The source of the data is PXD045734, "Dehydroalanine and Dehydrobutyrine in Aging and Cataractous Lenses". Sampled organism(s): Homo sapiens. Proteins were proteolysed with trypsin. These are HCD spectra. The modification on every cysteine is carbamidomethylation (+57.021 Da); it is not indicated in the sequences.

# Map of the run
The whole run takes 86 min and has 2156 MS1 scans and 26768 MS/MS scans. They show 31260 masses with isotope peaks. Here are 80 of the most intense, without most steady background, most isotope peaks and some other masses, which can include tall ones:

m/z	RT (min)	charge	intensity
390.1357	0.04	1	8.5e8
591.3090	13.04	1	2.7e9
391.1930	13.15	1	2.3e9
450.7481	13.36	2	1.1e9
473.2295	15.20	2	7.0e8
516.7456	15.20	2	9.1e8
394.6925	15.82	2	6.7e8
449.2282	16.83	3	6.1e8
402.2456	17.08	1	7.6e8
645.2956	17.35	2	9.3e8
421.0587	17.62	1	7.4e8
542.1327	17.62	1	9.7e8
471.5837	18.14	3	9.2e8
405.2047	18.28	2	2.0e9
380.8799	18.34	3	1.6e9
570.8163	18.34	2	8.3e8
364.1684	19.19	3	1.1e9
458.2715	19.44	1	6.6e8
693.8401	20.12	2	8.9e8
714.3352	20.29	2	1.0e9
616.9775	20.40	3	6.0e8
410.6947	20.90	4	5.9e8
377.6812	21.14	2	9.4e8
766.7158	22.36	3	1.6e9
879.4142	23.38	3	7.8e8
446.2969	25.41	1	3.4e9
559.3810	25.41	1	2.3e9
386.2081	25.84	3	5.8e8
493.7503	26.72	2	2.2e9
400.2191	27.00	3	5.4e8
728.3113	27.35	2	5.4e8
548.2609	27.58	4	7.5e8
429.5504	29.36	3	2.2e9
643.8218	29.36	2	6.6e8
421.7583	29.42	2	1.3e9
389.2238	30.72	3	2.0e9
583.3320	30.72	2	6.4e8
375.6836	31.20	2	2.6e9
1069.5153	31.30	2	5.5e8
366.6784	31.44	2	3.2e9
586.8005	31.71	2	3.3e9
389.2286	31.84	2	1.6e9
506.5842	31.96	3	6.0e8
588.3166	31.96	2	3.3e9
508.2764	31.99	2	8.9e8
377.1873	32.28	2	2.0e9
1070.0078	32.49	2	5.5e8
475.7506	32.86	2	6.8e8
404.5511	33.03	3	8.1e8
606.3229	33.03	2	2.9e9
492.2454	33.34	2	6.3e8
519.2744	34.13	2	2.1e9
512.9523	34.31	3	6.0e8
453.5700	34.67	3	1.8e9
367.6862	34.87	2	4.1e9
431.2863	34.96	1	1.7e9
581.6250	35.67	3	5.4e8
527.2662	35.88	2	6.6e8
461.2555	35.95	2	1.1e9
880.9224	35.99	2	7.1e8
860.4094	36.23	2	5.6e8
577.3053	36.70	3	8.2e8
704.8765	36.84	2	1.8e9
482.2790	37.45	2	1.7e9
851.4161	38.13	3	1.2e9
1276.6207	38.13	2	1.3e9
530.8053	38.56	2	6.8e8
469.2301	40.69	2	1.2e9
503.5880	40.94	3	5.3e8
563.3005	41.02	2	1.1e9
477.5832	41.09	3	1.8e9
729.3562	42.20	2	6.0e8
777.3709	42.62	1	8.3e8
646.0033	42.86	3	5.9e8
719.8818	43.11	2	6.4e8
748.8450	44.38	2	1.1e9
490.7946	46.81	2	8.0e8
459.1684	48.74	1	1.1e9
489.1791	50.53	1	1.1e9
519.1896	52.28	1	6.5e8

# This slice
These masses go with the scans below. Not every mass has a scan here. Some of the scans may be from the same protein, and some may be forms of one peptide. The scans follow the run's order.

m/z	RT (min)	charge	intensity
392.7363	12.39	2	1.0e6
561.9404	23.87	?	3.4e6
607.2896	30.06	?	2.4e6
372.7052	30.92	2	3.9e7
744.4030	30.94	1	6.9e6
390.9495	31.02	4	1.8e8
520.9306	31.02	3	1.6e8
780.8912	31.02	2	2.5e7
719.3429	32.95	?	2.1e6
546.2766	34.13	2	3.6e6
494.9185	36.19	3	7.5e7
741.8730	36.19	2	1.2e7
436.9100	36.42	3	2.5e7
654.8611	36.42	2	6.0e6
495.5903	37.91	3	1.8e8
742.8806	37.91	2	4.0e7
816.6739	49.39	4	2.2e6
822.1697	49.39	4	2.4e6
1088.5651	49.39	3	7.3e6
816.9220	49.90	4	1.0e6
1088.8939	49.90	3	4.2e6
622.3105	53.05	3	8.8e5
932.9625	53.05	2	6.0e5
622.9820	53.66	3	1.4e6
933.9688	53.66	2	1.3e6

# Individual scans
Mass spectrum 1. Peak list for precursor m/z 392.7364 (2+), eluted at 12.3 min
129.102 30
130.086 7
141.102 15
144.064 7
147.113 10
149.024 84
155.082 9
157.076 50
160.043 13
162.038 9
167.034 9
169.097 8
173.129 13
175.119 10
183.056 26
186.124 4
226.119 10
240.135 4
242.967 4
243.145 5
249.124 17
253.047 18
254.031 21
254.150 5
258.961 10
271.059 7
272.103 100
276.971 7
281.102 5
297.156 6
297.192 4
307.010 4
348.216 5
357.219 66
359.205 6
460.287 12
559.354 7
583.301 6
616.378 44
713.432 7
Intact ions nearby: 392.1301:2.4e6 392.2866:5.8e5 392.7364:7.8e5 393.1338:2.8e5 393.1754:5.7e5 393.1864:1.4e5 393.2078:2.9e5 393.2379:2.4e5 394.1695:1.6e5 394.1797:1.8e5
Fragment annotation: 129.102 is y1-H2O, 130.086 is y1-NH3, 141.102 is a2, 147.113 is y1, 169.097 is b2, 226.119 is b3, 254.150 is internal-PGV, 357.219 is y7++, 460.287 is y4, 559.354 is y5, 616.378 is y6, 713.432 is y7
Match: APGVANKK (confidence 99%)
Source protein: Coxsackievirus and adenovirus receptor (CXADR, P78310)

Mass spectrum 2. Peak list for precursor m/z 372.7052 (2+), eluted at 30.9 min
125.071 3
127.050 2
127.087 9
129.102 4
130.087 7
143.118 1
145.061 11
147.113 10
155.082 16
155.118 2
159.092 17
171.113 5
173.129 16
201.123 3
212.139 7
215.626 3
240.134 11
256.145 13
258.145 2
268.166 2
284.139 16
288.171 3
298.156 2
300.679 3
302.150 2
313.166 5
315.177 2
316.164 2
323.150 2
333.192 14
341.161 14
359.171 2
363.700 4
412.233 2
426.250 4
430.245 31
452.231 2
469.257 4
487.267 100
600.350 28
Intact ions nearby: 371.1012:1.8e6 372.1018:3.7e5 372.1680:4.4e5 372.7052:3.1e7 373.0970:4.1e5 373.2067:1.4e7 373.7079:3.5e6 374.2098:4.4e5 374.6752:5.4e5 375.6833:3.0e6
Fragment annotation: 127.050 is b2-H2O, 127.087 is internal-GP-CO, 129.102 is y1-H2O, 130.087 is y1-NH3, 143.118 is internal-LG-CO, 145.061 is b2, 147.113 is y1, 155.082 is internal-GP, 159.092 is imm. W, 171.113 is internal-LG, 173.129 is internal-SL-CO, 201.123 is internal-SL, 240.134 is b3-H2O, 256.145 is internal-PW-CO, 258.145 is b3, 268.166 is internal-LGP, 284.139 is internal-PW, 300.679 is y5++, 316.164 is y2-NH3, 333.192 is y2, 341.161 is internal-GPW, 363.700 is precursor-H2O++, 412.233 is y3-H2O, 430.245 is y3, 469.257 is y4-H2O, 487.267 is y4, 600.350 is y5
Match: GSLGPWK (confidence 99%)
Source protein: Beta-crystallin A3 (CRYBA1, P05813)

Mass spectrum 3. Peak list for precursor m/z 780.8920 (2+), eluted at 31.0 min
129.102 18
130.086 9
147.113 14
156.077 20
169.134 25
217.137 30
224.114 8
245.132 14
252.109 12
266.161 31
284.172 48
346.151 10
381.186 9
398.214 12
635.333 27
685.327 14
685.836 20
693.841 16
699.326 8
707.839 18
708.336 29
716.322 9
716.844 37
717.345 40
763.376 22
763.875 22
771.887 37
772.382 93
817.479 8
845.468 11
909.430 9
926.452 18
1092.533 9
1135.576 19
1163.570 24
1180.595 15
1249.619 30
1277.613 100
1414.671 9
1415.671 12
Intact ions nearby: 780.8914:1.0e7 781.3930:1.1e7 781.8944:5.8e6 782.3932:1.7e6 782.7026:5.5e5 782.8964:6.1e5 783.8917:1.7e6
Fragment annotation: 129.102 is y1-H2O, 130.086 is y1-NH3, 147.113 is y1, 217.137 is a2, 224.114 is internal-NH-CO, 245.132 is b2, 252.109 is internal-NH, 266.161 is y2-H2O, 284.172 is y2, 381.186 is y3-NH3, 398.214 is y3, 635.333 is b5, 699.326 is b12-NH3++, 707.839 is b12++, 708.336 is b12++ isotope, 771.887 is precursor-H2O++, 772.382 is precursor-NH3++, 817.479 is a7, 845.468 is b7, 909.430 is y8-NH3, 926.452 is y8, 1092.533 is b9, 1135.576 is a10, 1163.570 is b10, 1249.619 is a11, 1277.613 is b11, 1414.671 is b12, 1415.671 is b12 isotope
Match: LMSFRPICSANHK (confidence 99%)
Source protein: Beta-crystallin A3 (CRYBA1, P05813)

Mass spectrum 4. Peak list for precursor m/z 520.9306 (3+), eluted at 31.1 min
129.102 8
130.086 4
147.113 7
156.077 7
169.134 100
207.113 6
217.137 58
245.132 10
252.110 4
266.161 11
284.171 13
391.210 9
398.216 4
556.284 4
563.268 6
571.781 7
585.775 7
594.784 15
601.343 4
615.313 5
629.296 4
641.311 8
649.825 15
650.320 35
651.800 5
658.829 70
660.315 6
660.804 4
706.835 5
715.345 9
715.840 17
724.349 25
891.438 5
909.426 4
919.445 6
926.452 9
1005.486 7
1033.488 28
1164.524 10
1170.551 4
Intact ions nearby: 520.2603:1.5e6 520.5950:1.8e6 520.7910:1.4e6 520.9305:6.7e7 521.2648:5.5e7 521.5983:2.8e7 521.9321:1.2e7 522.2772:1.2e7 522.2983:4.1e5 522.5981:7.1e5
The same neutral mass as scan 3, in a different charge state and at about the same time. The peaks in common include that scan's b2, y1, y2, y3 and y8.
Fragment annotation: 129.102 is y1-H2O, 130.086 is y1-NH3, 147.113 is y1, 217.137 is a2, 245.132 is b2, 252.110 is internal-NH, 266.161 is y2-H2O, 284.171 is y2, 391.210 is internal-SFR, 398.216 is y3, 556.284 is y5, 615.313 is y10++, 649.825 is y11-H2O++, 650.320 is y11-NH3++, 658.829 is y11++, 715.345 is y12-H2O++, 715.840 is y12-NH3++, 724.349 is y12++, 909.426 is y8-NH3, 926.452 is y8
Match: LMSFRPICSANHK (confidence 99%)
Source protein: Beta-crystallin A3 (CRYBA1, P05813)

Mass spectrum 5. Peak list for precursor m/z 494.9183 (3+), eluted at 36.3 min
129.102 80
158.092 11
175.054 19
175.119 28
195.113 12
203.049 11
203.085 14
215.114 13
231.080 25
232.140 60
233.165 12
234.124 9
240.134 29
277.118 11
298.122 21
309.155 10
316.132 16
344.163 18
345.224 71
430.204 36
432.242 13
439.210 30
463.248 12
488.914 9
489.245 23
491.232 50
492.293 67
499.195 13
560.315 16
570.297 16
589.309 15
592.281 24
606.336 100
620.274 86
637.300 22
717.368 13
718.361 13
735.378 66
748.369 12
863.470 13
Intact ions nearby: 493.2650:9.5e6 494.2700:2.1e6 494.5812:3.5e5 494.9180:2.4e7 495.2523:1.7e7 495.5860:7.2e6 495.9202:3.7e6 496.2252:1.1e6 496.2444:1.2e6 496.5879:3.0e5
Fragment annotation: 158.092 is y1-NH3, 175.119 is y1, 203.085 is a2, 215.114 is y2-NH3, 231.080 is b2, 232.140 is y2, 277.118 is internal-FE, 344.163 is b3, 345.224 is y3, 430.204 is b7-H2O++, 432.242 is y7++, 439.210 is b7++, 488.914 is precursor-H2O+++, 489.245 is precursor-NH3+++, 491.232 is b4, 492.293 is y4, 570.297 is y9++, 589.309 is y5-NH3, 592.281 is a5, 606.336 is y5, 620.274 is b5, 717.368 is y6-H2O, 735.378 is y6, 748.369 is b6, 863.470 is y7
Match: M[Oxidation]T[Dehydrated]IFEKENFIGR (confidence 85%)
Source protein: Beta-crystallin A3 (CRYBA1, P05813)

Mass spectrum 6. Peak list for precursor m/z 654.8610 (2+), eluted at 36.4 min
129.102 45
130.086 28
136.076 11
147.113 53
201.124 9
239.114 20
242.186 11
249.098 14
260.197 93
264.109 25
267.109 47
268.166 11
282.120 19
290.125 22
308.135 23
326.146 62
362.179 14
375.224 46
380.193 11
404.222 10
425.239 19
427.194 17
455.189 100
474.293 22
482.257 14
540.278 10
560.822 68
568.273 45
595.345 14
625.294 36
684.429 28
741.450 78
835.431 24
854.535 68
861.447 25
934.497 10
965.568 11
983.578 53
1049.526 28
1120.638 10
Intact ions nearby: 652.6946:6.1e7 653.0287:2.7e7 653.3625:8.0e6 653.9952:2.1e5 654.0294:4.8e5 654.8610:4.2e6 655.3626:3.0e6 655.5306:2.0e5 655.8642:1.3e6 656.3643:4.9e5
Fragment annotation: 129.102 is y1-H2O, 130.086 is y1-NH3, 147.113 is y1, 239.114 is internal-TH, 242.186 is y2-H2O, 249.098 is internal-HE-H2O, 260.197 is y2, 267.109 is internal-HE, 268.166 is internal-LGP, 308.135 is b3-H2O, 326.146 is b3, 362.179 is internal-HEL-H2O, 375.224 is y3, 380.193 is internal-HEL, 425.239 is internal-PLVD, 427.194 is a4, 455.189 is b4, 474.293 is y4, 540.278 is a5, 560.822 is y10++, 568.273 is b5, 625.294 is b6, 684.429 is y6, 741.450 is y7, 835.431 is b8, 854.535 is y8, 934.497 is b9, 965.568 is y9-H2O, 983.578 is y9, 1049.526 is b10, 1120.638 is y10
Match: STHELGPLVDLK (confidence 99%)
Source protein: Neuronal cell adhesion molecule (NRCAM, Q92823)

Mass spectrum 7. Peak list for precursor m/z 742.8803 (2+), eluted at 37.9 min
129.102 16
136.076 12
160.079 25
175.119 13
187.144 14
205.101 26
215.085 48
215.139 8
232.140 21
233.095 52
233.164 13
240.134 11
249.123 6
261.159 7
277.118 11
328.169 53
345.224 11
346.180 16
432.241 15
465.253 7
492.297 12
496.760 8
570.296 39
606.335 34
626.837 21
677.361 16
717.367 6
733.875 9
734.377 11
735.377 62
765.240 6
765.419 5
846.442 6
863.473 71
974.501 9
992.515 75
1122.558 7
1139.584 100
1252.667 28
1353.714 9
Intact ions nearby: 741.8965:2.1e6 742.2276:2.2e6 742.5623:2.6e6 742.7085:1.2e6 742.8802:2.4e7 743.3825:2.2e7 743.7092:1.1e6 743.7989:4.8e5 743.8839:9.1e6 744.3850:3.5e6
Relative to scan 5, this peptide measures about 2.01 Da heavier. Recurring here: scan 5's y2, y3, y4, y5, y6, y7, y7++ and y9++. Moved by the same mass: that scan's b2 to 233.095, b3 to 346.180.
Fragment annotation: 175.119 is y1, 187.144 is internal-TI-CO, 205.101 is a2, 215.085 is b2-H2O, 215.139 is internal-TI, 232.140 is y2, 233.095 is b2, 233.164 is internal-IF-CO, 249.123 is internal-FE-CO, 261.159 is internal-IF, 277.118 is internal-FE, 328.169 is b3-H2O, 345.224 is y3, 346.180 is b3, 432.241 is y7++, 492.297 is y4, 496.760 is y8++, 570.296 is y9++, 606.335 is y5, 626.837 is y10++, 677.361 is y11++, 717.367 is y6-H2O, 733.875 is precursor-H2O++, 734.377 is precursor-H2O++ isotope, 735.377 is y6, 846.442 is y7-NH3, 863.473 is y7, 974.501 is y8-H2O, 992.515 is y8, 1122.558 is y9-NH3, 1139.584 is y9, 1252.667 is y10, 1353.714 is y11
Match: MTIFEKENFIGR (confidence 99%)
Source protein: Beta-crystallin A3 (CRYBA1, P05813)

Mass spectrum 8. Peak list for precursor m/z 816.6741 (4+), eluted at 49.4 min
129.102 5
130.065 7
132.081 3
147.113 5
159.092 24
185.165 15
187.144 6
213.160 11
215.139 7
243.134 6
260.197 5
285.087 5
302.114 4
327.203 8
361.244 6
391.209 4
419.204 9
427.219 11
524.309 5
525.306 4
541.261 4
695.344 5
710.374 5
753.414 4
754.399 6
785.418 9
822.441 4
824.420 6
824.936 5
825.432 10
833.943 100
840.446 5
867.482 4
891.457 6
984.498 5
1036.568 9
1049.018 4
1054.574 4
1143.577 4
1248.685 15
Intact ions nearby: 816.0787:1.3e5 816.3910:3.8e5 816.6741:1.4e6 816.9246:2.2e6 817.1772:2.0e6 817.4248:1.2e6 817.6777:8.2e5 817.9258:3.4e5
Fragment annotation: 129.102 is y1-H2O, 147.113 is y1, 159.092 is imm. W, 185.165 is a2, 187.144 is internal-TL-CO, 213.160 is b2, 215.139 is internal-TL, 243.134 is internal-LE, 260.197 is y2, 302.114 is internal-WD, 327.203 is b3, 361.244 is y3, 419.204 is internal-PPSH, 427.219 is internal-PTLD, 524.309 is y4, 525.306 is b5, 753.414 is b7, 754.399 is y6, 785.418 is y14++, 822.441 is b8-H2O, 824.936 is y15-H2O++, 825.432 is y15-NH3++, 833.943 is y15++, 840.446 is b8, 867.482 is y7, 891.457 is y16++, 984.498 is y17++, 1036.568 is b10-H2O, 1049.018 is y18++, 1054.574 is b10, 1248.685 is y11
Match: IVNPTLDSLTLEWDPPSHPNGILTEYTLK (confidence 99%)
Source protein: Neuronal cell adhesion molecule (NRCAM, Q92823)

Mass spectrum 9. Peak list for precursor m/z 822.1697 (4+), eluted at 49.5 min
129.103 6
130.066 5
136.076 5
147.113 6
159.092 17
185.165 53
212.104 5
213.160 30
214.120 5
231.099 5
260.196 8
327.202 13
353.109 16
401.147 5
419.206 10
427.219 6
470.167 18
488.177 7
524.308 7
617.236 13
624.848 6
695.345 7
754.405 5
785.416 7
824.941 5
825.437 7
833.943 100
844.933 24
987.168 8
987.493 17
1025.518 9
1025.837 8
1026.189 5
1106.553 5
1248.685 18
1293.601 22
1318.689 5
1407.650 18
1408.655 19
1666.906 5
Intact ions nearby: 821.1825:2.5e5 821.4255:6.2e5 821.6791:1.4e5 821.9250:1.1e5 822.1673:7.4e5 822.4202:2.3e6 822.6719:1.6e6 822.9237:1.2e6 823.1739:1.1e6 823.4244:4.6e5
Fragment annotation: 129.103 is y1-H2O, 136.076 is imm. Y, 147.113 is y1, 159.092 is imm. W, 185.165 is a2, 212.104 is internal-NP, 213.160 is b2, 214.120 is internal-VN, 231.099 is internal-TE, 260.196 is y2, 327.202 is b3, 419.206 is internal-PPSH, 427.219 is internal-PTLD, 524.308 is y4, 624.848 is y11++, 754.405 is y6, 785.416 is y14++, 824.941 is y15-H2O++, 825.437 is y15-NH3++, 833.943 is y15++, 987.168 is y26+++, 1248.685 is y11, 1318.689 is b12, 1666.906 is y15
Match: IVNPTLDSLTLEWDPPSHPNGILTEYTLK and a sodium ion in place of a proton (+21.982 Da), position not fixed by the fragments (confidence 40%)
Source protein: Neuronal cell adhesion molecule (NRCAM, Q92823), if the peptide is right

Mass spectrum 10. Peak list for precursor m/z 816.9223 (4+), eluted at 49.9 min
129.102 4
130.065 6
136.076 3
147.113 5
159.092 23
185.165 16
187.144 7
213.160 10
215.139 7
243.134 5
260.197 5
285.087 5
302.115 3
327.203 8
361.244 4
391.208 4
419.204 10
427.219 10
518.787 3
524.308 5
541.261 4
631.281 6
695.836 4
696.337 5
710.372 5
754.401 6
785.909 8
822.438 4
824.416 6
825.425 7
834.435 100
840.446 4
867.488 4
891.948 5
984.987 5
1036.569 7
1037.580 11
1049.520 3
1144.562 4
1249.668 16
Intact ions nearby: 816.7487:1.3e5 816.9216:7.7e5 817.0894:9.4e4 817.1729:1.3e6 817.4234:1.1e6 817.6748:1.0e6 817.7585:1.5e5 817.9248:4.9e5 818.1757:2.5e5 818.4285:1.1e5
Compared with scan 8, this peptide measures about 0.99 Da heavier. Shared peaks include that scan's b3, b8, y1, y2, y3, y4, y6 and y7. Moved by the same mass, divided by the ion's charge: scan 8's y11 to 1249.668, y14++ to 785.909, y15++ to 834.435, y16++ to 891.948, y17++ to 984.987.
Fragment annotation: 129.102 is y1-H2O, 136.076 is imm. Y, 147.113 is y1, 159.092 is imm. W, 185.165 is a2, 187.144 is internal-TL-CO, 213.160 is b2, 215.139 is internal-TL, 243.134 is internal-LE, 260.197 is y2, 302.115 is internal-WD, 327.203 is b3, 361.244 is y3, 419.204 is internal-PPSH, 427.219 is internal-PTLD, 524.308 is y4, 631.281 is internal-PPSHPN[Deamidated], 754.401 is y6, 785.909 is y14++, 822.438 is b8-H2O, 825.425 is y15-H2O++, 834.435 is y15++, 840.446 is b8, 867.488 is y7, 891.948 is y16++, 984.987 is y17++, 1036.569 is b10-H2O, 1037.580 is y9, 1049.520 is y18++, 1249.668 is y11
Match: IVNPTLDSLTLEWDPPSHPN[Deamidated]GILTEYTLK (confidence 95%)
Source protein: Neuronal cell adhesion molecule (NRCAM, Q92823)

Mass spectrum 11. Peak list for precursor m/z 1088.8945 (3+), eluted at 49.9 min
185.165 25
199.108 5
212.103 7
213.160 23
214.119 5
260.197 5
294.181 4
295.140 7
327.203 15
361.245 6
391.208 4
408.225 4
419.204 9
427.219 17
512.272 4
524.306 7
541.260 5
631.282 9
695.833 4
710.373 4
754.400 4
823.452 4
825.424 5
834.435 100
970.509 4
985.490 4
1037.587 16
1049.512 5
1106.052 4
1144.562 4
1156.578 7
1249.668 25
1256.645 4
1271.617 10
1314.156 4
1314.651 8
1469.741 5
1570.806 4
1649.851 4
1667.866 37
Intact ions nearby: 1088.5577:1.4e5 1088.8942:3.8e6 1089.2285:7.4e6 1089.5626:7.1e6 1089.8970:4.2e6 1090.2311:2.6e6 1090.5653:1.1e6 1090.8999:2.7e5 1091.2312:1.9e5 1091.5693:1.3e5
The same neutral mass as scan 10, in a different charge state and at about the same time. The peaks in common include scan 10's y2, y3, y4, y6, y9, y11, y15++ and y18++.
Fragment annotation: 185.165 is a2, 199.108 is internal-PT, 212.103 is internal-NP, 213.160 is b2, 214.119 is internal-VN, 260.197 is y2, 327.203 is b3, 361.245 is y3, 419.204 is internal-PPSH, 427.219 is internal-PTLD, 524.306 is y4, 631.282 is internal-PPSHPN[Deamidated], 754.400 is y6, 825.424 is y15-H2O++, 834.435 is y15++, 1037.587 is y9, 1049.512 is y18++, 1106.052 is y19++, 1156.578 is y20++, 1249.668 is y11, 1256.645 is y22++, 1314.156 is y23++, 1314.651 is y23++ isotope, 1469.741 is y26++, 1570.806 is y14, 1649.851 is y15-H2O, 1667.866 is y15
Match: IVNPTLDSLTLEWDPPSHPN[Deamidated]GILTEYTLK (confidence 98%)
Source protein: Neuronal cell adhesion molecule (NRCAM, Q92823)

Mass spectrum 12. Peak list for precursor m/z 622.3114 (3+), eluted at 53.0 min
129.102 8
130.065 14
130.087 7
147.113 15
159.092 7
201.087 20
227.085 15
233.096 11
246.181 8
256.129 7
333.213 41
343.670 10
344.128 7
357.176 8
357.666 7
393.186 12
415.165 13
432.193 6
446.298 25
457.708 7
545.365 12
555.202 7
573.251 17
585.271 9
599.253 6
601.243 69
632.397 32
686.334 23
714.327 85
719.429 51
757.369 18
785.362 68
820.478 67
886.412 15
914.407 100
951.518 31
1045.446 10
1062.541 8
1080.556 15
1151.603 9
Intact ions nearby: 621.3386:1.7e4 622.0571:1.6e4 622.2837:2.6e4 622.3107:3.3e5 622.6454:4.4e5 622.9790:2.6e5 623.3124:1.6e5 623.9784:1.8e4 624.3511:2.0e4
Fragment annotation: 129.102 is y1-H2O, 130.087 is y1-NH3, 147.113 is y1, 159.092 is imm. W, 201.087 is internal-AE, 227.085 is b2-H2O, 233.096 is internal-MT, 246.181 is y2, 333.213 is y3, 415.165 is b4, 446.298 is y4, 545.365 is y5, 573.251 is a5, 601.243 is b5, 632.397 is y6, 686.334 is a6, 714.327 is b6, 719.429 is y7, 757.369 is a7, 785.362 is b7, 820.478 is y8, 886.412 is a8, 914.407 is b8, 951.518 is y9, 1045.446 is b9, 1062.541 is y10-H2O, 1080.556 is y10, 1151.603 is y11
Match: M[Oxidation]PT[Dehydrated]SWLAEMTSSVISVK (confidence 45%); alternatively M[Oxidation]PTS[Dehydrated]WLAEMTSSVISVK (confidence 15%)
Source protein: Coxsackievirus and adenovirus receptor (CXADR, P78310), if the peptide is right

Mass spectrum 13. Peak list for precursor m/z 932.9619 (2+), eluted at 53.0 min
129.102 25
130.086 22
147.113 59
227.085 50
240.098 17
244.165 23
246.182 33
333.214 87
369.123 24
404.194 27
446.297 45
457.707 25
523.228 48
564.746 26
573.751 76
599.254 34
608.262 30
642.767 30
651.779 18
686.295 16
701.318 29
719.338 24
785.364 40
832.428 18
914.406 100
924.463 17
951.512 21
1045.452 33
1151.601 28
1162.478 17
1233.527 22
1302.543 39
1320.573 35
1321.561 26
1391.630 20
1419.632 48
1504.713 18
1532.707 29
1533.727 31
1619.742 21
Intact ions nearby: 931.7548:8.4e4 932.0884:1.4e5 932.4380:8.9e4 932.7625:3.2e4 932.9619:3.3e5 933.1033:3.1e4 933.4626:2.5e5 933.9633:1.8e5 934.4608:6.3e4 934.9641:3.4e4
Fragment annotation: 129.102 is y1-H2O, 130.086 is y1-NH3, 147.113 is y1, 227.085 is b2-H2O, 246.182 is y2, 333.214 is y3, 446.297 is y4, 785.364 is b7, 914.406 is b8, 924.463 is precursor-NH3++, 951.512 is y9, 1045.452 is b9, 1151.601 is y11, 1233.527 is b11, 1302.543 is b12-H2O, 1320.573 is b12, 1391.630 is a13, 1419.632 is b13, 1504.713 is a14, 1532.707 is b14, 1619.742 is b15
Match: M[Oxidation]PT[Dehydrated]SWLAEMTSSVISVK (confidence 25%); alternatively MP[Oxidation]T[Dehydrated]SWLAEMTSSVISVK (confidence 15%); alternatively M[Oxidation]PTS[Dehydrated]WLAEMTSSVISVK (confidence 10%)
Source protein: Coxsackievirus and adenovirus receptor (CXADR, P78310), if the peptide is right

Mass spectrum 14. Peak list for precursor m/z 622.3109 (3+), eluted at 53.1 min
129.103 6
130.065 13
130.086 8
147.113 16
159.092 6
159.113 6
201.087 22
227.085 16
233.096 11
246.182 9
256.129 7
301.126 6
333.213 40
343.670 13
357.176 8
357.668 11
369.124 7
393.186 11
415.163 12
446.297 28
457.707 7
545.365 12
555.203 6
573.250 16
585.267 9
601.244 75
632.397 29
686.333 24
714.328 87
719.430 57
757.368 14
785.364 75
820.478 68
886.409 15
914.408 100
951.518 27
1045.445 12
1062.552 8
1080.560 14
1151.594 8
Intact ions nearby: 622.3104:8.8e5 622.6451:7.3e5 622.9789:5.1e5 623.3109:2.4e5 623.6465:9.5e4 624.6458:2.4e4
Fragment annotation: 129.103 is y1-H2O, 130.086 is y1-NH3, 147.113 is y1, 159.092 is imm. W, 201.087 is internal-AE, 227.085 is b2-H2O, 233.096 is internal-MT, 246.182 is y2, 333.213 is y3, 415.163 is b4, 446.297 is y4, 545.365 is y5, 573.250 is a5, 601.244 is b5, 632.397 is y6, 686.333 is a6, 714.328 is b6, 719.430 is y7, 757.368 is a7, 785.364 is b7, 820.478 is y8, 886.409 is a8, 914.408 is b8, 951.518 is y9, 1045.445 is b9, 1062.552 is y10-H2O, 1080.560 is y10, 1151.594 is y11
Match: M[Oxidation]PT[Dehydrated]SWLAEMTSSVISVK (confidence 45%); alternatively M[Oxidation]PTS[Dehydrated]WLAEMTSSVISVK (confidence 15%)
Source protein: Coxsackievirus and adenovirus receptor (CXADR, P78310), if the peptide is right

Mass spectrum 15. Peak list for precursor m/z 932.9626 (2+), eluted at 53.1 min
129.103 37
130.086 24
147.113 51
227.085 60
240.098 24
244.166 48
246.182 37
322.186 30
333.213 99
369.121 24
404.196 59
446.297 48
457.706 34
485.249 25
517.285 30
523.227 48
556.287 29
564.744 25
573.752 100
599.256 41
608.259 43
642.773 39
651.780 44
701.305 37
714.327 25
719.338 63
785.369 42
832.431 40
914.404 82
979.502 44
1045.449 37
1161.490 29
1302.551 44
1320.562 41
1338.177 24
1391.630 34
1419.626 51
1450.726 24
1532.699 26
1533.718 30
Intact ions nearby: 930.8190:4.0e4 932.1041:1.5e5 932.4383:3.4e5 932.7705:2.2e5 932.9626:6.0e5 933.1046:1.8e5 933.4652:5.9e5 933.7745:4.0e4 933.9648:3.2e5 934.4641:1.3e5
Fragment annotation: 129.103 is y1-H2O, 130.086 is y1-NH3, 147.113 is y1, 227.085 is b2-H2O, 246.182 is y2, 333.213 is y3, 446.297 is y4, 714.327 is b6, 785.369 is b7, 914.404 is b8, 1045.449 is b9, 1302.551 is b12-H2O, 1320.562 is b12, 1391.630 is a13, 1419.626 is b13, 1532.699 is b14
Match: M[Oxidation]PT[Dehydrated]SWLAEMTSSVISVK (confidence 30%); alternatively M[Oxidation]PTS[Dehydrated]WLAEMTSSVISVK (confidence 10%); alternatively MP[Oxidation]T[Dehydrated]SWLAEMTSSVISVK (confidence 10%); alternatively M[Oxidation]PTSWLAE[Dehydrated]MTSSVISVK (confidence 5%)
Source protein: Coxsackievirus and adenovirus receptor (CXADR, P78310), if the peptide is right

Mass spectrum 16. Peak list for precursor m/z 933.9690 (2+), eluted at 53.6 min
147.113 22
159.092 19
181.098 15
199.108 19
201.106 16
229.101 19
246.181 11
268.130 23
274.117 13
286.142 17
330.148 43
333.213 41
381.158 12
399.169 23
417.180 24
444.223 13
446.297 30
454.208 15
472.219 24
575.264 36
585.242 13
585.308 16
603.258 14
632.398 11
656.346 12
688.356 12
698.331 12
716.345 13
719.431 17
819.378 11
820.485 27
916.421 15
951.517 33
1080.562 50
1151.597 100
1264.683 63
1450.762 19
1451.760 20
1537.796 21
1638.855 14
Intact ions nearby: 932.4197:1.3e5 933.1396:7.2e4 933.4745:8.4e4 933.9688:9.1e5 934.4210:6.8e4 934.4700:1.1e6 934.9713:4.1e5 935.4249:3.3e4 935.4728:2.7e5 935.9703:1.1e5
Fragment annotation: 147.113 is y1, 159.092 is imm. W, 181.098 is internal-PT-H2O, 199.108 is internal-PT, 201.106 is a2, 229.101 is b2, 246.181 is y2, 268.130 is internal-PTS-H2O, 274.117 is internal-SW, 286.142 is internal-PTS, 330.148 is b3, 333.213 is y3, 399.169 is b4-H2O, 417.180 is b4, 446.297 is y4, 472.219 is internal-PTSW, 575.264 is a5, 585.308 is internal-PTSWL, 603.258 is b5, 632.398 is y6, 698.331 is b6-H2O, 716.345 is b6, 719.431 is y7, 820.485 is y8, 916.421 is b8, 951.517 is y9, 1080.562 is y10, 1151.597 is y11, 1264.683 is y12, 1450.762 is y13, 1451.760 is y13 isotope, 1537.796 is y14, 1638.855 is y15
Match: MPTSWLAEMTSSVISVK (confidence 99%)
Source protein: Coxsackievirus and adenovirus receptor (CXADR, P78310)

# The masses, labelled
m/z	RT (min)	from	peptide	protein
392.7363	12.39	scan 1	APGVANKK	CXADR
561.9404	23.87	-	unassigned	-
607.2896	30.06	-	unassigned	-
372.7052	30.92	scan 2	GSLGPWK	CRYBA1
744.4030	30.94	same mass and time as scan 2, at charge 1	GSLGPWK	CRYBA1
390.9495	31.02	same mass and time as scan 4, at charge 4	LMSFRPICSANHK	CRYBA1
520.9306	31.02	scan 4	LMSFRPICSANHK	CRYBA1
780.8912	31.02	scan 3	LMSFRPICSANHK	CRYBA1
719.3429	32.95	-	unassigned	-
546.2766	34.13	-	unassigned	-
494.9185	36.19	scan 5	M[Oxidation]T[Dehydrated]IFEKENFIGR	CRYBA1
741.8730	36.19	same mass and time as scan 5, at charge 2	M[Oxidation]T[Dehydrated]IFEKENFIGR	CRYBA1
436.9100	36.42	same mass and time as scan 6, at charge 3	STHELGPLVDLK	NRCAM
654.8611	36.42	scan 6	STHELGPLVDLK	NRCAM
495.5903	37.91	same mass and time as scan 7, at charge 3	MTIFEKENFIGR	CRYBA1
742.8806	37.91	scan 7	MTIFEKENFIGR	CRYBA1
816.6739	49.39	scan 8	IVNPTLDSLTLEWDPPSHPNGILTEYTLK	NRCAM
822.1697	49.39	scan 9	IVNPTLDSLTLEWDPPSHPNGILTEYTLK and a sodium ion in place of a proton (+21.982 Da), position not fixed by the fragments (only a guess)	NRCAM, if the peptide is right
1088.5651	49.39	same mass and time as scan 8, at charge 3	IVNPTLDSLTLEWDPPSHPNGILTEYTLK	NRCAM
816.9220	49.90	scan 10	IVNPTLDSLTLEWDPPSHPN[Deamidated]GILTEYTLK	NRCAM
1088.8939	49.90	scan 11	IVNPTLDSLTLEWDPPSHPN[Deamidated]GILTEYTLK	NRCAM
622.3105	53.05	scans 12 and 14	M[Oxidation]PT[Dehydrated]SWLAEMTSSVISVK (only a guess)	CXADR, if the peptide is right
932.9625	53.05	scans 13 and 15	M[Oxidation]PT[Dehydrated]SWLAEMTSSVISVK (only a guess)	CXADR, if the peptide is right
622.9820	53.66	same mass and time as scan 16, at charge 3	MPTSWLAEMTSSVISVK	CXADR
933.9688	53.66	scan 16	MPTSWLAEMTSSVISVK	CXADR

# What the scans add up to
- Scans 1 and 16: 2 peptides of Coxsackievirus and adenovirus receptor (CXADR, P78310). These scans cover residues 125-132 and 184-200 of its 365 residues. Scans 12, 13, 14 and 15 may belong here too.
- Scans 2, 3, 4, 5 and 7: 3 peptides of Beta-crystallin A3 (CRYBA1, P05813). These scans cover residues 26-32, 110-122 and 126-137 of its 215 residues.
- Scans 6, 8, 10 and 11: 2 peptides of Neuronal cell adhesion molecule (NRCAM, Q92823). These scans cover residues 960-988 and 994-1005 of its 1304 residues. Scan 9 may belong here too.